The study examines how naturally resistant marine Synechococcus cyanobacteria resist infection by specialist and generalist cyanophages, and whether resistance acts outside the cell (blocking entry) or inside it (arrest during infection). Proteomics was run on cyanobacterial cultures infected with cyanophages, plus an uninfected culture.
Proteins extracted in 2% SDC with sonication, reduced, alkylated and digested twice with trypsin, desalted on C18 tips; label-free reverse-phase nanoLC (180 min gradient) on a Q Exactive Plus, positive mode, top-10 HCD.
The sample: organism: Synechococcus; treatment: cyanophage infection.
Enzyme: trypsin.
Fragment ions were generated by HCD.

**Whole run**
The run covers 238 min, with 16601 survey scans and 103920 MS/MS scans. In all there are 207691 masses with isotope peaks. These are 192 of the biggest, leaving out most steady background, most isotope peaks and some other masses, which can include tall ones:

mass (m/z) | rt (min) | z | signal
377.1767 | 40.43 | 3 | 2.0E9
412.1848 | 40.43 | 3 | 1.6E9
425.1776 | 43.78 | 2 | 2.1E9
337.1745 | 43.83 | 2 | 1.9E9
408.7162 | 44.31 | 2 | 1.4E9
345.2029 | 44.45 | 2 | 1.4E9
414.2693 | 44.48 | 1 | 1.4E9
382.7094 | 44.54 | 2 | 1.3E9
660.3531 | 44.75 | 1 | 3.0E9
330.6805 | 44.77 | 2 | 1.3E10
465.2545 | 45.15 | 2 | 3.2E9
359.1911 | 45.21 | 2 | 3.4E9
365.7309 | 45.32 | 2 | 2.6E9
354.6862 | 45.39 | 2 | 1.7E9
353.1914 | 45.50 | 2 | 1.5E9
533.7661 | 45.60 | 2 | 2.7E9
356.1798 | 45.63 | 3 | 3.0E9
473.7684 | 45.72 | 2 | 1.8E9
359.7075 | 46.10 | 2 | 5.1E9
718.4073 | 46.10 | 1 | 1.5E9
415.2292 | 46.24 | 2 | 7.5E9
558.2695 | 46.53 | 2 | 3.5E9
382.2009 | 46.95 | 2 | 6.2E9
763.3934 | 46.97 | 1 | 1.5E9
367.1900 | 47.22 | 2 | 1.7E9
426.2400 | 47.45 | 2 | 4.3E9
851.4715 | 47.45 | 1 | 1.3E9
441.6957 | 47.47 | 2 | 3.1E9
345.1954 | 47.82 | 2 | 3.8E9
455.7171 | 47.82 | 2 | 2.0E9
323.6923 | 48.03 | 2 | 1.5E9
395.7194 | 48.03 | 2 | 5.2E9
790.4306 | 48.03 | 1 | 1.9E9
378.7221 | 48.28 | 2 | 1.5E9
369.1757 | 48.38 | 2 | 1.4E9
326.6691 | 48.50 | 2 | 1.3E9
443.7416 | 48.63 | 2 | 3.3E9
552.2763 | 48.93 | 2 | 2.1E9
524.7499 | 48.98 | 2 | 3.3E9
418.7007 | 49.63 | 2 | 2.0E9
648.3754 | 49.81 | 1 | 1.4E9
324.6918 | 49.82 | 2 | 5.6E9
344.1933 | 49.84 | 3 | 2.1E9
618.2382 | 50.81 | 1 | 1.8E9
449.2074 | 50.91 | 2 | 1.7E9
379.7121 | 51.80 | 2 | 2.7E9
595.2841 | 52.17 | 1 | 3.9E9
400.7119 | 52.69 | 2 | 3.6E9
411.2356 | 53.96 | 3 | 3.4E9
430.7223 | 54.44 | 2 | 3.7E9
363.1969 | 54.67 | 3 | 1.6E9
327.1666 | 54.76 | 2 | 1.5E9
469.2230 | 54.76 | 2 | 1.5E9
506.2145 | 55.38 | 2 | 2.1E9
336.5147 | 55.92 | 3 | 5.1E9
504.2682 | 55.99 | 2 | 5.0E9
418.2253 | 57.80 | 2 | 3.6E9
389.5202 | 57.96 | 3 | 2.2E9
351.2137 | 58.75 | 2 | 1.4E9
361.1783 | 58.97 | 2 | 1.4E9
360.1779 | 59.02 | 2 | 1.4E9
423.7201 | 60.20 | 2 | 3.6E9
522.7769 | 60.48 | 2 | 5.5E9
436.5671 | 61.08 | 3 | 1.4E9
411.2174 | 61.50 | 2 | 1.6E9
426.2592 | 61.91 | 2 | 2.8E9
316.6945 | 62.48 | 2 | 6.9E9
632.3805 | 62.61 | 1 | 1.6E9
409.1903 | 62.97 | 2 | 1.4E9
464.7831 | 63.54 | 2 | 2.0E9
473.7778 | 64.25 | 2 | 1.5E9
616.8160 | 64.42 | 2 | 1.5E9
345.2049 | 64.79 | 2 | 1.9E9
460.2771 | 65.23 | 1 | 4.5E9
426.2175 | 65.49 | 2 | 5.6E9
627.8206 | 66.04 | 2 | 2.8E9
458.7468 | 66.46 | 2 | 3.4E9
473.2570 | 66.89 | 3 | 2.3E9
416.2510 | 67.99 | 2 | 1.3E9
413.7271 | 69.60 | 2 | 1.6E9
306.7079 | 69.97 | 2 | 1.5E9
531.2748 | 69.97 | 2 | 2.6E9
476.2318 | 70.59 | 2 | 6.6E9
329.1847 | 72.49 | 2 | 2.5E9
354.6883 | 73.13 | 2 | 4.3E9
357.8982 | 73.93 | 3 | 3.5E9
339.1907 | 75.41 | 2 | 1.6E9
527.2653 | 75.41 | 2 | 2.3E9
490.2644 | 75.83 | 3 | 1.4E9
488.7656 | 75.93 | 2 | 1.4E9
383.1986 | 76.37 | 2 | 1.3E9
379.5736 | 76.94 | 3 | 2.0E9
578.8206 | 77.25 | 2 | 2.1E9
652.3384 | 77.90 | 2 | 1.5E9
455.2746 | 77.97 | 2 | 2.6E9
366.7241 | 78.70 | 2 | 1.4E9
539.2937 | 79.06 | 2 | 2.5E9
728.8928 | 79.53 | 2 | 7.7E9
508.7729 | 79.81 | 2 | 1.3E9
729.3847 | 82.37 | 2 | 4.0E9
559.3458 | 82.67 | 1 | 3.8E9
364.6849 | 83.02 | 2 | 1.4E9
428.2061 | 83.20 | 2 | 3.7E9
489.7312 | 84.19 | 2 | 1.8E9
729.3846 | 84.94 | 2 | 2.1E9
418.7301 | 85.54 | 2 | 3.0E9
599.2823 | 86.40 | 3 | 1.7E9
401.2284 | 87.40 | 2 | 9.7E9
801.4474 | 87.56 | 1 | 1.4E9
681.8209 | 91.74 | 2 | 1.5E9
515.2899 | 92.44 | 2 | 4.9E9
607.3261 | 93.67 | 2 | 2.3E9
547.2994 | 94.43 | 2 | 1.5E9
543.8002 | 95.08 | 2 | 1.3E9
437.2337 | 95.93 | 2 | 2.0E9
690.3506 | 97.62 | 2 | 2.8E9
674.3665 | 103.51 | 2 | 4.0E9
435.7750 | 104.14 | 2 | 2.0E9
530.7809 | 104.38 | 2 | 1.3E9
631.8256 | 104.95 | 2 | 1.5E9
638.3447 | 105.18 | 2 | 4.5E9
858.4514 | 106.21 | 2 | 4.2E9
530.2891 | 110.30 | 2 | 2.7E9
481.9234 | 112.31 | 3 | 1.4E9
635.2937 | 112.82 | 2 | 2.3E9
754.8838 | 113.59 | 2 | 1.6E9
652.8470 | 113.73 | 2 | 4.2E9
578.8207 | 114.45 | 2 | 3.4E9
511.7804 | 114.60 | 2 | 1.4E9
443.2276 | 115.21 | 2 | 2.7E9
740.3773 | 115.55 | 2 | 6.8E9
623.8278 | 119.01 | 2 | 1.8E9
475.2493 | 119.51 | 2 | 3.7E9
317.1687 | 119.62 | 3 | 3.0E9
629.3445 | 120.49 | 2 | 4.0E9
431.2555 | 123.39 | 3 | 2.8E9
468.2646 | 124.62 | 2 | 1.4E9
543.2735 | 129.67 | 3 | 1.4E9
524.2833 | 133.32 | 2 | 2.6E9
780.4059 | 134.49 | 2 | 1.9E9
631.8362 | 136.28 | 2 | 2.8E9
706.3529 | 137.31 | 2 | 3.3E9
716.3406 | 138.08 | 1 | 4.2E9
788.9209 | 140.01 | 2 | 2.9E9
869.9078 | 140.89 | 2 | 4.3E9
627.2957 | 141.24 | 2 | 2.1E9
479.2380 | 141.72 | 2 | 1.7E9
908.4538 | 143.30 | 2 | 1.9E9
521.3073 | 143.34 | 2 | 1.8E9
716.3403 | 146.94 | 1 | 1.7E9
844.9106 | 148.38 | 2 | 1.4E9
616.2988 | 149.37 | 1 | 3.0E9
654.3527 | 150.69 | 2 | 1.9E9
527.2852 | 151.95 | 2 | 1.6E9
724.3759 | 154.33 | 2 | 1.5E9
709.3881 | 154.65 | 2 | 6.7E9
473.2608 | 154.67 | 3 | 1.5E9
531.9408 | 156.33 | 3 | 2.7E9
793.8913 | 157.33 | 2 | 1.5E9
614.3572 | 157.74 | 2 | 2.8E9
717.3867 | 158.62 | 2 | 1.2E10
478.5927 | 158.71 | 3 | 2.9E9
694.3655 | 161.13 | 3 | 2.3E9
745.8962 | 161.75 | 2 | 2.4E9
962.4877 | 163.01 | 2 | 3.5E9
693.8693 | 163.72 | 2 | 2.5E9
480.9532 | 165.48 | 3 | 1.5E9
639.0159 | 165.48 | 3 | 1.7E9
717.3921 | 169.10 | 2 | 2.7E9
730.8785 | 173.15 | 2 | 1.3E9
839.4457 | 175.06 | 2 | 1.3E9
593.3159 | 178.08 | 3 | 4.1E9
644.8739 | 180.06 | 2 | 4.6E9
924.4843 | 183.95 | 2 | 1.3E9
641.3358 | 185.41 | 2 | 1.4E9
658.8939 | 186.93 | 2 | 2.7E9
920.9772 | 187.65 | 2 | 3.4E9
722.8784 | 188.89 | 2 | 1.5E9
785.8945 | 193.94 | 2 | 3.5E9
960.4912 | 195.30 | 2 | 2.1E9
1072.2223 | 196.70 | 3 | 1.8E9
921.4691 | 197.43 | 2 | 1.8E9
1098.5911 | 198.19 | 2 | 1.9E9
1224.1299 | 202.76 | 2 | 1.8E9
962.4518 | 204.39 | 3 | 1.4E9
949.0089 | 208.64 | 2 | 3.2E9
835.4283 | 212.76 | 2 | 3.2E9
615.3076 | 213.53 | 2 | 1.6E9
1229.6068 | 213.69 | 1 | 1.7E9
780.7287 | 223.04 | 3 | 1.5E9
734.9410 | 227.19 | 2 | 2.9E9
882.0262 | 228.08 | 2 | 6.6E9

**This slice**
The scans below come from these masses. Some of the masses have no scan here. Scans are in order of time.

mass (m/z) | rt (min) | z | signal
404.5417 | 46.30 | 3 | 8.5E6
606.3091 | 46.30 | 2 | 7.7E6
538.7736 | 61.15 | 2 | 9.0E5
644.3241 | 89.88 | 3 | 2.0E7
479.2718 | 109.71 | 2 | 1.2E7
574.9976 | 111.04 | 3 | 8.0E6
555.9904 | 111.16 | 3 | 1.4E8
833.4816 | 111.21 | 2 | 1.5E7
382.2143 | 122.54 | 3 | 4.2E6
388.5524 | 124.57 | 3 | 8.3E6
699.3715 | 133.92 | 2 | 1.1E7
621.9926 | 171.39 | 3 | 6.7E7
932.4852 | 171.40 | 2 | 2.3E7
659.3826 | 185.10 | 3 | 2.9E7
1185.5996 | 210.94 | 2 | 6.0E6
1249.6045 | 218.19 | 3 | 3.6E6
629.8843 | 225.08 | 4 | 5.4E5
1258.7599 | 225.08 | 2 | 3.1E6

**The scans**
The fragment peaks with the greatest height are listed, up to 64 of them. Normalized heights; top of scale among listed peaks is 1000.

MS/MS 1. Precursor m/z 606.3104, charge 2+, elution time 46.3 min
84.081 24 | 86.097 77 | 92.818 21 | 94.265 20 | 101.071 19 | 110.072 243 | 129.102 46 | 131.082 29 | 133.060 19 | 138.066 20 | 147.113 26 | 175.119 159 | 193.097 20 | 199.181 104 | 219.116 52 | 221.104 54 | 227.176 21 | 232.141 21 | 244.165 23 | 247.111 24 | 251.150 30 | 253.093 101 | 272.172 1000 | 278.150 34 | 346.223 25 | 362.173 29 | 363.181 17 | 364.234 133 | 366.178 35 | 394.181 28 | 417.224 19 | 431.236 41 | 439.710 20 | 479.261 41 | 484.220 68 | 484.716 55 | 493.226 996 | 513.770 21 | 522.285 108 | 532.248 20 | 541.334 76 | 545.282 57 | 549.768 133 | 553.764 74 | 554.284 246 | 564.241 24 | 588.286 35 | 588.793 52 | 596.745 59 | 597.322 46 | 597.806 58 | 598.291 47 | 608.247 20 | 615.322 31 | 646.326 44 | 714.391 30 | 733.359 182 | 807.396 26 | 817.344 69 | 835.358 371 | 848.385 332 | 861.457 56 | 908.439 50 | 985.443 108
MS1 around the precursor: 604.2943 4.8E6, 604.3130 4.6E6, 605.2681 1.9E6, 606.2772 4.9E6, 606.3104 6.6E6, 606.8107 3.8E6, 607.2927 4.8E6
Plausible peptides:
1. LLHDSTQNQR | 99%
Annotation: y1 175.119; y3 417.224; y4 545.282; y5 646.326; y6 733.359; y7 848.385; y8 985.443; y8++ 493.226; y9++ 549.768; b2 227.176; b3 364.234; b4 479.261; y8-H2O++ 484.220; y8-NH3++ 484.716; b3-H2O 346.223; a2 199.181; int(LH) 251.150; int(HD) 253.093; int(LHD) 366.178; immonium L/I 86.097; immonium Q 101.071; immonium H 110.072

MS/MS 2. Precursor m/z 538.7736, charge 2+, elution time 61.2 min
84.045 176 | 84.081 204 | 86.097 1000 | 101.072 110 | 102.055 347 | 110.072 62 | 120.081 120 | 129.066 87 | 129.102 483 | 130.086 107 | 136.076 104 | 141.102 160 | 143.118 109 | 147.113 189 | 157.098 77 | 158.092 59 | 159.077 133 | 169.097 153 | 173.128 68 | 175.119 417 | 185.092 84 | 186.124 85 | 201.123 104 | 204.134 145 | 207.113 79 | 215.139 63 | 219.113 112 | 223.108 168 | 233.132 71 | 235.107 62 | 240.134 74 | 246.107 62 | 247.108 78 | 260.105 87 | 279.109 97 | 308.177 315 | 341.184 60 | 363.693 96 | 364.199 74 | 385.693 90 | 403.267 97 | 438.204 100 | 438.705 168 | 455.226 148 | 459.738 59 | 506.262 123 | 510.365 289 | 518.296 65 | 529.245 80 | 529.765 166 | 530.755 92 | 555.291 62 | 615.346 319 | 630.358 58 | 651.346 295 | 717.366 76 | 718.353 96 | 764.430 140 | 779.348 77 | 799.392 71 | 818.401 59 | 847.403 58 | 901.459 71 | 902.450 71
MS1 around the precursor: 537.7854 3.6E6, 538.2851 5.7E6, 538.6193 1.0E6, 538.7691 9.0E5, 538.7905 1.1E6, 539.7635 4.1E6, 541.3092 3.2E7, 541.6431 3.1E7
Plausible peptides:
1. TGSLYHDVGK | 99%
Annotation: y1 147.113; y2 204.134; y5 555.291; y6 718.353; y8++ 459.738; b2 159.077; b3 246.107; y1-H2O 129.102; y1-NH3 130.086; y2-H2O 186.124; b4-H2O 341.184; precursor-H2O++ 529.765; immonium K-NH3 84.081; immonium L/I 86.097; immonium H 110.072; immonium Y 136.076

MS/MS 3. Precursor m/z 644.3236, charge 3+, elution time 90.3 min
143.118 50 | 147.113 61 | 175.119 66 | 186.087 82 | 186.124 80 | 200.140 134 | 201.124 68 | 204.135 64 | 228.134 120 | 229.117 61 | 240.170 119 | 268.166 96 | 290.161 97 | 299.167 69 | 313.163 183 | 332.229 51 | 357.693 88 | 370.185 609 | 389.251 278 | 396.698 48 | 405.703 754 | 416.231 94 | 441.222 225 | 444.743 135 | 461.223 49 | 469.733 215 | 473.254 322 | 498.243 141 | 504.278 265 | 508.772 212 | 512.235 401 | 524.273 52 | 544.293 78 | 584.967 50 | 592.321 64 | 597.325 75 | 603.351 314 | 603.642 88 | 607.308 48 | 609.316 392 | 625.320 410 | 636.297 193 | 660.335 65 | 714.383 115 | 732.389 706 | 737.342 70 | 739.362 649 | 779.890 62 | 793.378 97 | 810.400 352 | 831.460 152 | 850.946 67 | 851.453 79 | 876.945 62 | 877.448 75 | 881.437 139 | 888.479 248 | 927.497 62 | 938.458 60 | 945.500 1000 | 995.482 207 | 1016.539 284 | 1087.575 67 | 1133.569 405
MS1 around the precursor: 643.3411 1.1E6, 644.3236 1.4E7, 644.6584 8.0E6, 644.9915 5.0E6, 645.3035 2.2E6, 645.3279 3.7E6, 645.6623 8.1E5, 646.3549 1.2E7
Plausible peptides: no confident match

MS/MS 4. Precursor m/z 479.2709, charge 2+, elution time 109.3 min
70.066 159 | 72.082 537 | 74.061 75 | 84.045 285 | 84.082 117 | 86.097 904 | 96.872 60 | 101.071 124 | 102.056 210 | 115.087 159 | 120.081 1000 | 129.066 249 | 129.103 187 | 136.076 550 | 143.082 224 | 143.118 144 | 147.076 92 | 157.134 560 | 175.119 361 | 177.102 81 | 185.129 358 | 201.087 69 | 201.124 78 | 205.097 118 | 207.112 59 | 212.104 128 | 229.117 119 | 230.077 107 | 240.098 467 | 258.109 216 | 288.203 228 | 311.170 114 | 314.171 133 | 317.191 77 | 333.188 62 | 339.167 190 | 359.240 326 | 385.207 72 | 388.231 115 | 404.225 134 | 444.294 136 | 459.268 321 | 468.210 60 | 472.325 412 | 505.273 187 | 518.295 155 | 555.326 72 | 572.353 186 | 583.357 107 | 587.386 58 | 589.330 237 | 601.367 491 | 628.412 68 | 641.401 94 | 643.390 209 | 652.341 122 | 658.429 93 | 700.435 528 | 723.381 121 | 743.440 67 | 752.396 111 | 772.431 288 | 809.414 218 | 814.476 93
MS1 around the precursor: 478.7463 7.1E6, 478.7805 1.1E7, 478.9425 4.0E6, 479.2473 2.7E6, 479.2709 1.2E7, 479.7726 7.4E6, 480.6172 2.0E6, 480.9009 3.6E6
Plausible peptides:
1. EQVELALR | 99%
Annotation: y1 175.119; y2 288.203; y3 359.240; y4 472.325; y5 601.367; y6 700.435; b2 258.109; y5-H2O 583.357; b2-H2O 240.098; b3-H2O 339.167; b4-H2O 468.210; a1 102.056; int(ELA) 314.171; immonium V 72.082; immonium E-H2O 84.045; immonium L/I 86.097; immonium Q 101.071

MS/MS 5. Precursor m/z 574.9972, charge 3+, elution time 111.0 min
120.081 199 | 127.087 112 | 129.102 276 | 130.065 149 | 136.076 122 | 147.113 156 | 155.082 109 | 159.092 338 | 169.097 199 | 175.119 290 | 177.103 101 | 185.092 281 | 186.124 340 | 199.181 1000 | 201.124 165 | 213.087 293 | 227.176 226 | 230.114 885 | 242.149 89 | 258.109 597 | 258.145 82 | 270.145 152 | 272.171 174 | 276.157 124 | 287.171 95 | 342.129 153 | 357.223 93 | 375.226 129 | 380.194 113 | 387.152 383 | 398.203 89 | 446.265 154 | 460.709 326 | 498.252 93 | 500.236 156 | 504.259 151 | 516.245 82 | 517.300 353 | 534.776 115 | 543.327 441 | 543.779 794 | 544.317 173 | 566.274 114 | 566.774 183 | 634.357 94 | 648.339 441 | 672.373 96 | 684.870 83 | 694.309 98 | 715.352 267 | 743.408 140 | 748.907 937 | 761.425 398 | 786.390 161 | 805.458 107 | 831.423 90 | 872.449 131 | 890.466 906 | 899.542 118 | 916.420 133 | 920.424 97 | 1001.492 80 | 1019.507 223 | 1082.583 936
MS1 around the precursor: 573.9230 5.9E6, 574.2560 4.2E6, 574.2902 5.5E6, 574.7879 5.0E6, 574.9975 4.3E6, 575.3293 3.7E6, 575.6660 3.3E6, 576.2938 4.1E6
Plausible peptides:
1. LIGATK(+57.02)PLEAEPGTIR | 90%
Annotation: y1 175.119; y5 543.327; y5++ 272.171; y6 672.373; y7 743.408; y8 872.449; y10 1082.583; y11++ 634.357; y12++ 684.870; y14++ 748.907; y15++ 805.458; b2 227.176; y3-H2O++ 186.124; b10-H2O++ 517.300; a2 199.181; int(GAT) 230.114; int(IGA) 242.149

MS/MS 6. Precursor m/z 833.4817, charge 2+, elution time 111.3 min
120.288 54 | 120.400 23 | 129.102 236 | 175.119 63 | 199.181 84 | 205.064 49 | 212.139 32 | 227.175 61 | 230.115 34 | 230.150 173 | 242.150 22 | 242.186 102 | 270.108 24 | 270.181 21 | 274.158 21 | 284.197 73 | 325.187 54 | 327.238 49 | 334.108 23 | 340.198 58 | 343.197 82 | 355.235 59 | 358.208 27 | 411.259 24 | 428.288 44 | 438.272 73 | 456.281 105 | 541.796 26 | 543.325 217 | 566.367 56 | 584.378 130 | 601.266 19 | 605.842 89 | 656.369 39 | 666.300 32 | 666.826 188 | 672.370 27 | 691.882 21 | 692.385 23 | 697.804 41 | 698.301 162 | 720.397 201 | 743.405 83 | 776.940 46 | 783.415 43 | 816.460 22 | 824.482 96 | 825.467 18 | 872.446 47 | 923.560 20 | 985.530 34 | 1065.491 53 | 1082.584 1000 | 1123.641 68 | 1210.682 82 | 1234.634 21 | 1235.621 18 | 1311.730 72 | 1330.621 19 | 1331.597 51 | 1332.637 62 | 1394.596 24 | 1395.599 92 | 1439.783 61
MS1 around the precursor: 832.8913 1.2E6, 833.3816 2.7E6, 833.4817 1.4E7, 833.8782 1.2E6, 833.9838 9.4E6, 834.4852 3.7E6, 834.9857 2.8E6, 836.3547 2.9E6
Against scan 5, this peptide measures about 57.02 Da lighter. Recurring here: scan 5's b2, y1, y5, y6, y7, y8 and y10. Shifted by that mass, divided by the ion's charge: that scan's y11++ to 605.842, y12++ to 656.369, y14++ to 720.397, y15++ to 776.940.
Plausible peptides:
1. LIGATKPLEAEPGTIR | 99%
Annotation: y1 175.119; y5 543.325; y6 672.370; y7 743.405; y8 872.446; y9 985.530; y10 1082.584; y10++ 541.796; y11 1210.682; y11++ 605.842; y12 1311.730; y12++ 656.369; y13++ 691.882; y14 1439.783; y14++ 720.397; y15++ 776.940; b2 227.175; b3 284.197; b4 355.235; b5 456.281; b6 584.378; b9 923.560; b11 1123.641; b5-H2O 438.272; b6-H2O 566.367; a2 199.181; a4 327.238; a5 428.288; precursor-H2O++ 824.482; int(TK-H2O) 212.139; int(GAT) 230.115; int(TK) 230.150; int(IGA) 242.150; int(IGAT) 343.197; int(GATK) 358.208; y13++ iso1 692.385

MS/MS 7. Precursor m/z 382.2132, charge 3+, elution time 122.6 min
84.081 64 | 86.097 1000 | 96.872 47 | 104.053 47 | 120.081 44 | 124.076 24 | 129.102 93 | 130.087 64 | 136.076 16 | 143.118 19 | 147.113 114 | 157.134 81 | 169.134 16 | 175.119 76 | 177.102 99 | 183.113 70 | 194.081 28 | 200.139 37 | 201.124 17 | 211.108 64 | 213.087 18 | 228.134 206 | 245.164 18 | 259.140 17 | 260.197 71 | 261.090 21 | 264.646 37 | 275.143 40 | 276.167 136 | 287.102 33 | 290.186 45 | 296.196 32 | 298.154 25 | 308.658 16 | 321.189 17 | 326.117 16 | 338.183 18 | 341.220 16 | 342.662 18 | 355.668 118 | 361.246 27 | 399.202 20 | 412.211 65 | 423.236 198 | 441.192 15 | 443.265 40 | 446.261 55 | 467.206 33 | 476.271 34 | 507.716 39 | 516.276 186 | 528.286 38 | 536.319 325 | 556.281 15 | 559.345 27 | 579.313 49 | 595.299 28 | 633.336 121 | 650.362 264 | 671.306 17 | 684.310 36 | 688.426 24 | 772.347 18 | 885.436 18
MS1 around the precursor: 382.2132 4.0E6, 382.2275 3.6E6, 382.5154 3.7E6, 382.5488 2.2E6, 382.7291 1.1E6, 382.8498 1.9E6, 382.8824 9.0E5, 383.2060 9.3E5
Plausible peptides: unassigned

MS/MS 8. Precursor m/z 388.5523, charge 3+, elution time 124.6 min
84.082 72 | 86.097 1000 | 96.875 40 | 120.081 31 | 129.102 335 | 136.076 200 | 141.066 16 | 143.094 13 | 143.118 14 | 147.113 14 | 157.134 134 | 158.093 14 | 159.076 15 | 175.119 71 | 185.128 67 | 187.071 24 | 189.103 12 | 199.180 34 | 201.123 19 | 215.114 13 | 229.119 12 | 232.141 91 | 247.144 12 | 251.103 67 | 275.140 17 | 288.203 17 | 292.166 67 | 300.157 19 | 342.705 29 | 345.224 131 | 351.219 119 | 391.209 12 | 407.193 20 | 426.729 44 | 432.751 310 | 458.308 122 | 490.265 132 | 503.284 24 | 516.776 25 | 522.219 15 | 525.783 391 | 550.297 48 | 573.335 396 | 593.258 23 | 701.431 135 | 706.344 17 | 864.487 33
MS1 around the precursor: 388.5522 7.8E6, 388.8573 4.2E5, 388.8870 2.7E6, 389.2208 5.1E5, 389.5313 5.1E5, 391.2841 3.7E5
Plausible peptides:
1. IADYKDILGR | 99%
Annotation: y1 175.119; y2 232.141; y3 345.224; y4 458.308; y5 573.335; y6 701.431; y6++ 351.219; y7 864.487; y7++ 432.751; y8++ 490.265; y9++ 525.783; b2 185.128; b3 300.157; b6 706.344; y1-NH3 158.093; y2-NH3 215.114; y6-NH3++ 342.705; y9-H2O++ 516.776; a2 157.134; int(AD-CO) 159.076; int(AD) 187.071; int(DI-CO) 201.123; int(DI) 229.119; int(YK) 292.166; int(DYK) 407.193; int(DYKD) 522.219; immonium K-NH3 84.082; immonium L/I 86.097; immonium Y 136.076

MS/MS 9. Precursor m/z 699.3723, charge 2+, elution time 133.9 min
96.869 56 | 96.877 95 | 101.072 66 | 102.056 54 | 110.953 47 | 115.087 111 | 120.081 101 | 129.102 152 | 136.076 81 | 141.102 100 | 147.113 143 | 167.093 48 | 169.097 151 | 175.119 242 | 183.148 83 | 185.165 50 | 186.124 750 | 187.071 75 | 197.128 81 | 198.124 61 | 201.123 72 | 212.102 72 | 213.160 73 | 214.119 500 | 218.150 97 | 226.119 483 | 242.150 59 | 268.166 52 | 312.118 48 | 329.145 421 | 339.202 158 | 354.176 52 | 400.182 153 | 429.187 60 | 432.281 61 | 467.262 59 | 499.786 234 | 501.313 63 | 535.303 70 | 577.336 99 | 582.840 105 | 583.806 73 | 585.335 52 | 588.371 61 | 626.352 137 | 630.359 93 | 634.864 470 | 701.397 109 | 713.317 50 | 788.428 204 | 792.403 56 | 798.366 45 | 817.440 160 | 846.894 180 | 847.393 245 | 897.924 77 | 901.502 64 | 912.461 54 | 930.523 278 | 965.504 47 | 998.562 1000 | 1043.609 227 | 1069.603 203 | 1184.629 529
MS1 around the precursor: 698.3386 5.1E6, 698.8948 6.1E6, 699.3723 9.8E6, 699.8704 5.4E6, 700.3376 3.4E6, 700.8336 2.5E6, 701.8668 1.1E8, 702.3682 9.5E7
Plausible peptides:
1. NVDAPLSAEAAAIR | 99%
Annotation: y1 175.119; y5 501.313; y6 630.359; y7 701.397; y8 788.428; y9 901.502; y10 998.562; y10++ 499.786; y11 1069.603; y11++ 535.303; y12 1184.629; b2 214.119; b3 329.145; b4 400.182; y12-H2O++ 583.806; b3-NH3 312.118; a2 186.124; int(AP-CO) 141.102; int(AP) 169.097; int(DA) 187.071; int(LS) 201.123; immonium E 102.056

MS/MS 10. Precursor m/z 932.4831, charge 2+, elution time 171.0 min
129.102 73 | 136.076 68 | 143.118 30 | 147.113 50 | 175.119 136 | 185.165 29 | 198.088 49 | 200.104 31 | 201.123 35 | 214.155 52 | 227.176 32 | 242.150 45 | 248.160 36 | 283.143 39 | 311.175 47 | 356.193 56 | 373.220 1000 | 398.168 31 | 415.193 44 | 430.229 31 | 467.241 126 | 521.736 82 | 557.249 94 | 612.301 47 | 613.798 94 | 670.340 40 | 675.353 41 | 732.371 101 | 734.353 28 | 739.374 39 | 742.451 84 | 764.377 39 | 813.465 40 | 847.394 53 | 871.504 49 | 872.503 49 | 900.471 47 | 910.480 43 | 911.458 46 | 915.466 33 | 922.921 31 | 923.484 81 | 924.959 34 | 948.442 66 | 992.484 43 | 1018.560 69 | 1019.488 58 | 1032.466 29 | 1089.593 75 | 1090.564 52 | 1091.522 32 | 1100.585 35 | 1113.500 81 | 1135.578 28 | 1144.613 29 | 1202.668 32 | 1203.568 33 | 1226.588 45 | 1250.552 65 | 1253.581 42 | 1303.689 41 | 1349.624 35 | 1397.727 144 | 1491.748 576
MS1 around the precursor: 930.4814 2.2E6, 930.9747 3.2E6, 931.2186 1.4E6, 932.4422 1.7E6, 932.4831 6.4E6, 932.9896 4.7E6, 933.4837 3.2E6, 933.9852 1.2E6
Plausible peptides:
1. YFRPAEVETLLGDPTR | 90%
Annotation: y1 175.119; y3 373.220; y10 1100.585; y13 1397.727; b3 467.241; b6 764.377; b8 992.484; b13 1491.748; y3-NH3 356.193; a2 283.143; precursor-H2O++ 923.484; int(LL) 227.176; immonium Y 136.076

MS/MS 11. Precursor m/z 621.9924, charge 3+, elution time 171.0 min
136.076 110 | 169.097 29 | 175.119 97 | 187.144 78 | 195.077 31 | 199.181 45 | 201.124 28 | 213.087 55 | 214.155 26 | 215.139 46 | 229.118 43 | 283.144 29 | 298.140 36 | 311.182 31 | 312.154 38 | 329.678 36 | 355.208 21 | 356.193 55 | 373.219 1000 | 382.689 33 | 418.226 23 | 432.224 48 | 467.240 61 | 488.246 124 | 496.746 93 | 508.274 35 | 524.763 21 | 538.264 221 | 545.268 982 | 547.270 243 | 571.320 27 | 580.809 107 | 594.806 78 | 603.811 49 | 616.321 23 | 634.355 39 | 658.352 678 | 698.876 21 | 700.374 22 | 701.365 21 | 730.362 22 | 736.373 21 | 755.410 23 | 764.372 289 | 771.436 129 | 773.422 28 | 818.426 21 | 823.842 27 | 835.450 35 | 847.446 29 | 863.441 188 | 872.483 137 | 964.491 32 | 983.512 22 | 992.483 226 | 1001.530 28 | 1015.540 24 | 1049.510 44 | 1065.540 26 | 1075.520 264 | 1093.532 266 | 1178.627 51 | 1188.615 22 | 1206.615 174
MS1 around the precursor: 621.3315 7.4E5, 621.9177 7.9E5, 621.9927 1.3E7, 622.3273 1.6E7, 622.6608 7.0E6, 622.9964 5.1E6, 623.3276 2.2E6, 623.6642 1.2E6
The same neutral mass as scan 10, in a different charge state and at about the same time. Shared peaks include that scan's b3, b6, b8, y1 and y3.
Plausible peptides:
1. YFRPAEVETLLGDPTR | 99%
Annotation: y1 175.119; y3 373.219; y4 488.246; y5 545.268; y6 658.352; y6++ 329.678; y7 771.436; y8 872.483; y9 1001.530; b3 467.240; b6 764.372; b6++ 382.689; b7 863.441; b7++ 432.224; b8 992.483; b8++ 496.746; b9 1093.532; b9++ 547.270; b10 1206.615; b10++ 603.811; y3-H2O 355.208; y3-NH3 356.193; y9-H2O 983.512; b9-H2O 1075.520; b9-H2O++ 538.264; b10-H2O 1188.615; b10-H2O++ 594.806; a2 283.144; a6 736.373; a7 835.450; a8 964.491; a9 1065.540; a10 1178.627; precursor-NH3+++ 616.321; int(PA) 169.097; int(TL-CO) 187.144; int(EV-CO) 201.124; int(DP) 213.087; int(TL) 215.139; int(EV) 229.118; int(PAE) 298.140; immonium Y 136.076

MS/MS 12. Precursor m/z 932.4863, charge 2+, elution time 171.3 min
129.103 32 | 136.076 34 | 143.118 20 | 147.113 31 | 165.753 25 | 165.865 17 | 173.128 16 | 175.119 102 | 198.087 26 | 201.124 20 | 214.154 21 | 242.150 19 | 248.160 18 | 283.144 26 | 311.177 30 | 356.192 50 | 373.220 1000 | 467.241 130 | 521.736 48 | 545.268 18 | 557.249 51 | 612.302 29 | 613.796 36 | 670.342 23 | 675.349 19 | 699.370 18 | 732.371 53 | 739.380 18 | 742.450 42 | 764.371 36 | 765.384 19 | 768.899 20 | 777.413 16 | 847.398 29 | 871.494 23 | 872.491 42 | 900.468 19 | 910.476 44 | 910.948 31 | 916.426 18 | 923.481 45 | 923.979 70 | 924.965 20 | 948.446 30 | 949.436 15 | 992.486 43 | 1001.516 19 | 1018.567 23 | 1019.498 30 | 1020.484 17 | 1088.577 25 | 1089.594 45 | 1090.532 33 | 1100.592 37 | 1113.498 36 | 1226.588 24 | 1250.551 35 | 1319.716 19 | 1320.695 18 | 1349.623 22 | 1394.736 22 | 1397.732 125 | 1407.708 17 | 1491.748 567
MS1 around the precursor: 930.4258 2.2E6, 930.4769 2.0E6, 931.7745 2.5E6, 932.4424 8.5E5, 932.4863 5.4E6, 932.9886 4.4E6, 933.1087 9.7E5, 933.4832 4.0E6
Same neutral mass as scan 11, in a different charge state and at about the same time. The peaks in common include that scan's b3, b6, b8, y1, y3, y5, y8 and y9.
Plausible peptides:
1. YFRPAEVETLLGDPTR | 99%
Annotation: y1 175.119; y3 373.220; y5 545.268; y8 872.491; y9 1001.516; y10 1100.592; y13 1397.732; y13++ 699.370; y14++ 777.413; b3 467.241; b6 764.371; b8 992.486; b11 1319.716; b13 1491.748; y3-NH3 356.192; y14-NH3++ 768.899; a2 283.144; precursor-H2O++ 923.481; precursor-NH3++ 923.979; immonium Y 136.076

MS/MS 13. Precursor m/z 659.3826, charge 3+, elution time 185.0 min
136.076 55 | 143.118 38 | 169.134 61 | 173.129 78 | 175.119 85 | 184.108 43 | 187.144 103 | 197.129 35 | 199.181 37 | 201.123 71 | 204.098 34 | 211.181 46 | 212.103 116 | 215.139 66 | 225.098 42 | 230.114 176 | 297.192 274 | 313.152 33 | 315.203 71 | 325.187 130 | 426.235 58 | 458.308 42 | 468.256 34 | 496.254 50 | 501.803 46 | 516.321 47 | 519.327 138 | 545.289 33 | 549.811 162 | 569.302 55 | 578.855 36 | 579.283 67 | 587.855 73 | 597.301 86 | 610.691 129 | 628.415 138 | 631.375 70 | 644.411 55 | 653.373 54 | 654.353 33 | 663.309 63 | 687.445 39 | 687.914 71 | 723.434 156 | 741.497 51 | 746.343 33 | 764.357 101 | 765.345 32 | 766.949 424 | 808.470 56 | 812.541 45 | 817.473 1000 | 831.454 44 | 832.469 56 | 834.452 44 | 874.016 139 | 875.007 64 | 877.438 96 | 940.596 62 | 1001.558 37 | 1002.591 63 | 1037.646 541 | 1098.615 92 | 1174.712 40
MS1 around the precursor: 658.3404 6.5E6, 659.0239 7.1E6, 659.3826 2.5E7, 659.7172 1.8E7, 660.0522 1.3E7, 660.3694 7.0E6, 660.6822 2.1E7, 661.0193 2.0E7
Plausible peptides:
1. AGTITSALSHPGAALGLALVR | 99%
Annotation: y1 175.119; y4 458.308; y6 628.415; y7 741.497; y8 812.541; y10 940.596; y11 1037.646; y11++ 519.327; y12 1174.712; y12++ 587.855; y13++ 631.375; y14++ 687.914; y15++ 723.434; y16++ 766.949; y17++ 817.473; y18++ 874.016; b3 230.114; y17-H2O++ 808.470; b3-H2O 212.103; b4-H2O 325.187; b5-H2O 426.235; precursor-H2O+++ 653.373; int(LS-CO) 173.129; int(TI-CO) 187.144; int(TI-H2O) 197.129; int(LS) 201.123; int(TI) 215.139; int(SH) 225.098

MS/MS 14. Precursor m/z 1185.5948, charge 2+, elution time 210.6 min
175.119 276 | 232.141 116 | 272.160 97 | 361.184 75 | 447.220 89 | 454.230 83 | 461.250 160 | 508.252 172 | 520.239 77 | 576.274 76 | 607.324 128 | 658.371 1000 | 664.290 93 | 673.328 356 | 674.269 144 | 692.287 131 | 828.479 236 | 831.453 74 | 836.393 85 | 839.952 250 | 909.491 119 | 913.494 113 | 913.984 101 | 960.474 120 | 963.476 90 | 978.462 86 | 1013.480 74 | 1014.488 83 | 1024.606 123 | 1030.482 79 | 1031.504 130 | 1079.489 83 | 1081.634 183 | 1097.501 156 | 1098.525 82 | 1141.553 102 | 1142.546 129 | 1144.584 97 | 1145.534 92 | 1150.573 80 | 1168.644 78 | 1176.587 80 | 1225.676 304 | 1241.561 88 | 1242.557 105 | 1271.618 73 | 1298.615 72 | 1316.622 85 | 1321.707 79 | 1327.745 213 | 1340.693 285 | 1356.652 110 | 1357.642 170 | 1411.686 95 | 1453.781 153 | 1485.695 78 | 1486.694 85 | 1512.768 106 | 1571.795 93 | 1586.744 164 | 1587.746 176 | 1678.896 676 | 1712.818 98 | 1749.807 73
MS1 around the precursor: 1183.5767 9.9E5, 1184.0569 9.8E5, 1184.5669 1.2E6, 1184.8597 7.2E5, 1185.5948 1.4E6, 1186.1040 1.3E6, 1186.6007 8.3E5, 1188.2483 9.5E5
Plausible peptides:
1. LGDDGSFPQLDGSGPVGIPMAALR | 90%
Annotation: y1 175.119; y6 658.371; y8 828.479; y10 1024.606; y11 1081.634; y12 1168.644; y13 1225.676; y14 1340.693; y15 1453.781; y17 1678.896; y17++ 839.952; y18++ 913.494; b7 692.287; b10 1030.482; b11 1145.534; b18 1712.818; y17-NH3++ 831.453; b7-H2O 674.269; precursor-H2O++ 1176.587; int(PQLD) 454.230

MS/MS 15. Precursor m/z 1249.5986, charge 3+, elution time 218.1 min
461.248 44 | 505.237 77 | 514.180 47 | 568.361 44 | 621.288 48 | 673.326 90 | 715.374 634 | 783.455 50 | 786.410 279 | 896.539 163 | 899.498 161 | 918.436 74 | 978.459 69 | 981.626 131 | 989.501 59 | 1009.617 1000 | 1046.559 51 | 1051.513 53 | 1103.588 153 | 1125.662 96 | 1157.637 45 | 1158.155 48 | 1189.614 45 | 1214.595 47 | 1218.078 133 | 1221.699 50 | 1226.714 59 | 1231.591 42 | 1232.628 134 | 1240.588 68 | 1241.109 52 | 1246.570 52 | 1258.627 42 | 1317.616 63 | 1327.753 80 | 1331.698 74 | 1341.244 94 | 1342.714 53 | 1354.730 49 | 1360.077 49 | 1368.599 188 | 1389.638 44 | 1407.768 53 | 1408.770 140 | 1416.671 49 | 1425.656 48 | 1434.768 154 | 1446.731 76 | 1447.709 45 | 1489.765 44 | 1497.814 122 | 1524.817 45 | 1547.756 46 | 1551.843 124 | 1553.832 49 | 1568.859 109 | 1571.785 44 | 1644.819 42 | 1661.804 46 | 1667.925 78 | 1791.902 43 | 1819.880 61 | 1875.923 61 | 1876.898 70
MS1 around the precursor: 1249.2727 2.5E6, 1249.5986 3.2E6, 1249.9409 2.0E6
Plausible peptides:
1. RLQAVNTLIPDGEN(+0.98)GWC(+57.02)GTNTDVEGFLAPLGGSER as its M+2 isotope | 85%
Annotation: y5 505.237; y7 715.374; y8 786.410; y9 899.498; y10 1046.559; y11 1103.588; y12 1232.628; y13 1331.698; y14 1446.731; y15 1547.756; y16 1661.804; y18 1819.880; y26++ 1368.599; b5 568.361; b7 783.455; b8 896.539; b9 1009.617; b11 1221.699; b13 1407.768; y26-NH3++ 1360.077; a9 981.626; int(PDGEN(+0.98)) 514.180; b13 iso1 1408.770

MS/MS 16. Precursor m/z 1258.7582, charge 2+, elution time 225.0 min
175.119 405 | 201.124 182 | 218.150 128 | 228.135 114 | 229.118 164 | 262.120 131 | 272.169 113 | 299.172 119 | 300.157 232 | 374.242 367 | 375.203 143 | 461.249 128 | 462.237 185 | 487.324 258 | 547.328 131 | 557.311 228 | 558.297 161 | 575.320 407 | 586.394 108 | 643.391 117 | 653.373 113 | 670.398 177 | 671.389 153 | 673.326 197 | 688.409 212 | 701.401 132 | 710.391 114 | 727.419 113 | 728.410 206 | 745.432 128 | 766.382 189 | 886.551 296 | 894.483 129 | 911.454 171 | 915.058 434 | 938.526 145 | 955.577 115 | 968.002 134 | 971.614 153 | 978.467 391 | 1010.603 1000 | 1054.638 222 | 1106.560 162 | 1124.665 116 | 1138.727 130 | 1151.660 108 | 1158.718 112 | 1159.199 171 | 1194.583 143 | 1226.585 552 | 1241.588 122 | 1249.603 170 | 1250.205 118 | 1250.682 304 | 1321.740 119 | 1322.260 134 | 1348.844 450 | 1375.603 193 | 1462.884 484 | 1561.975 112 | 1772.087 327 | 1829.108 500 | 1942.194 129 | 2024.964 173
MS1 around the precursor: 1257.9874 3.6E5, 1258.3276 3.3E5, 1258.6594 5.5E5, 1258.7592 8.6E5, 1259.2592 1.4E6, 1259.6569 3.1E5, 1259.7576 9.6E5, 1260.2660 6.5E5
Plausible peptides:
1. TVFNLLGPLVNPLKPQAQVLGVAK | 99%
Annotation: y2 218.150; y4 374.242; y5 487.324; y6 586.394; y10 1010.603; y13 1348.844; y14 1462.884; y15 1561.975; y17 1772.087; y17++ 886.551; y18 1829.108; y18++ 915.058; y19 1942.194; y19++ 971.614; y22++ 1158.718; b2 201.124; b4 462.237; b5 575.320; b6 688.409; b7 745.432; b9 955.577; b10 1054.638; b5-H2O 557.311; b5-NH3 558.297; b6-H2O 670.398; b6-NH3 671.389; b7-H2O 727.419; b7-NH3 728.410; b9-NH3 938.526; b11-NH3 1151.660; a5 547.328; int(NL) 228.135; int(FN) 262.120; int(AQV) 299.172; int(FNL) 375.203

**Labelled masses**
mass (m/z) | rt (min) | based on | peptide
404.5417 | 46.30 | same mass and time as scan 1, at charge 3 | LLHDSTQNQR
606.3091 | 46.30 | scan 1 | LLHDSTQNQR
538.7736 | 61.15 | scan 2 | TGSLYHDVGK
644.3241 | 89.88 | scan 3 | no label
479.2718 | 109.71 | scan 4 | EQVELALR
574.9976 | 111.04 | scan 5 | LIGATK(+57.02)PLEAEPGTIR
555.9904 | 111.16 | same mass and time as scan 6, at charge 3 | LIGATKPLEAEPGTIR
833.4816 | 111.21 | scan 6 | LIGATKPLEAEPGTIR
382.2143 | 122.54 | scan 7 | no label
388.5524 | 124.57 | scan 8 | IADYKDILGR
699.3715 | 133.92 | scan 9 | NVDAPLSAEAAAIR
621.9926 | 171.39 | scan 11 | YFRPAEVETLLGDPTR
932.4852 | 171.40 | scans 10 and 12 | YFRPAEVETLLGDPTR
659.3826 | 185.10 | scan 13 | AGTITSALSHPGAALGLALVR
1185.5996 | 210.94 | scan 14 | LGDDGSFPQLDGSGPVGIPMAALR
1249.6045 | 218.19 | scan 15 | RLQAVNTLIPDGEN(+0.98)GWC(+57.02)GTNTDVEGFLAPLGGSER as its M+2 isotope
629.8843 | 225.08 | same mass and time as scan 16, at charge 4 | TVFNLLGPLVNPLKPQAQVLGVAK
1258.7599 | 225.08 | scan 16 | TVFNLLGPLVNPLKPQAQVLGVAK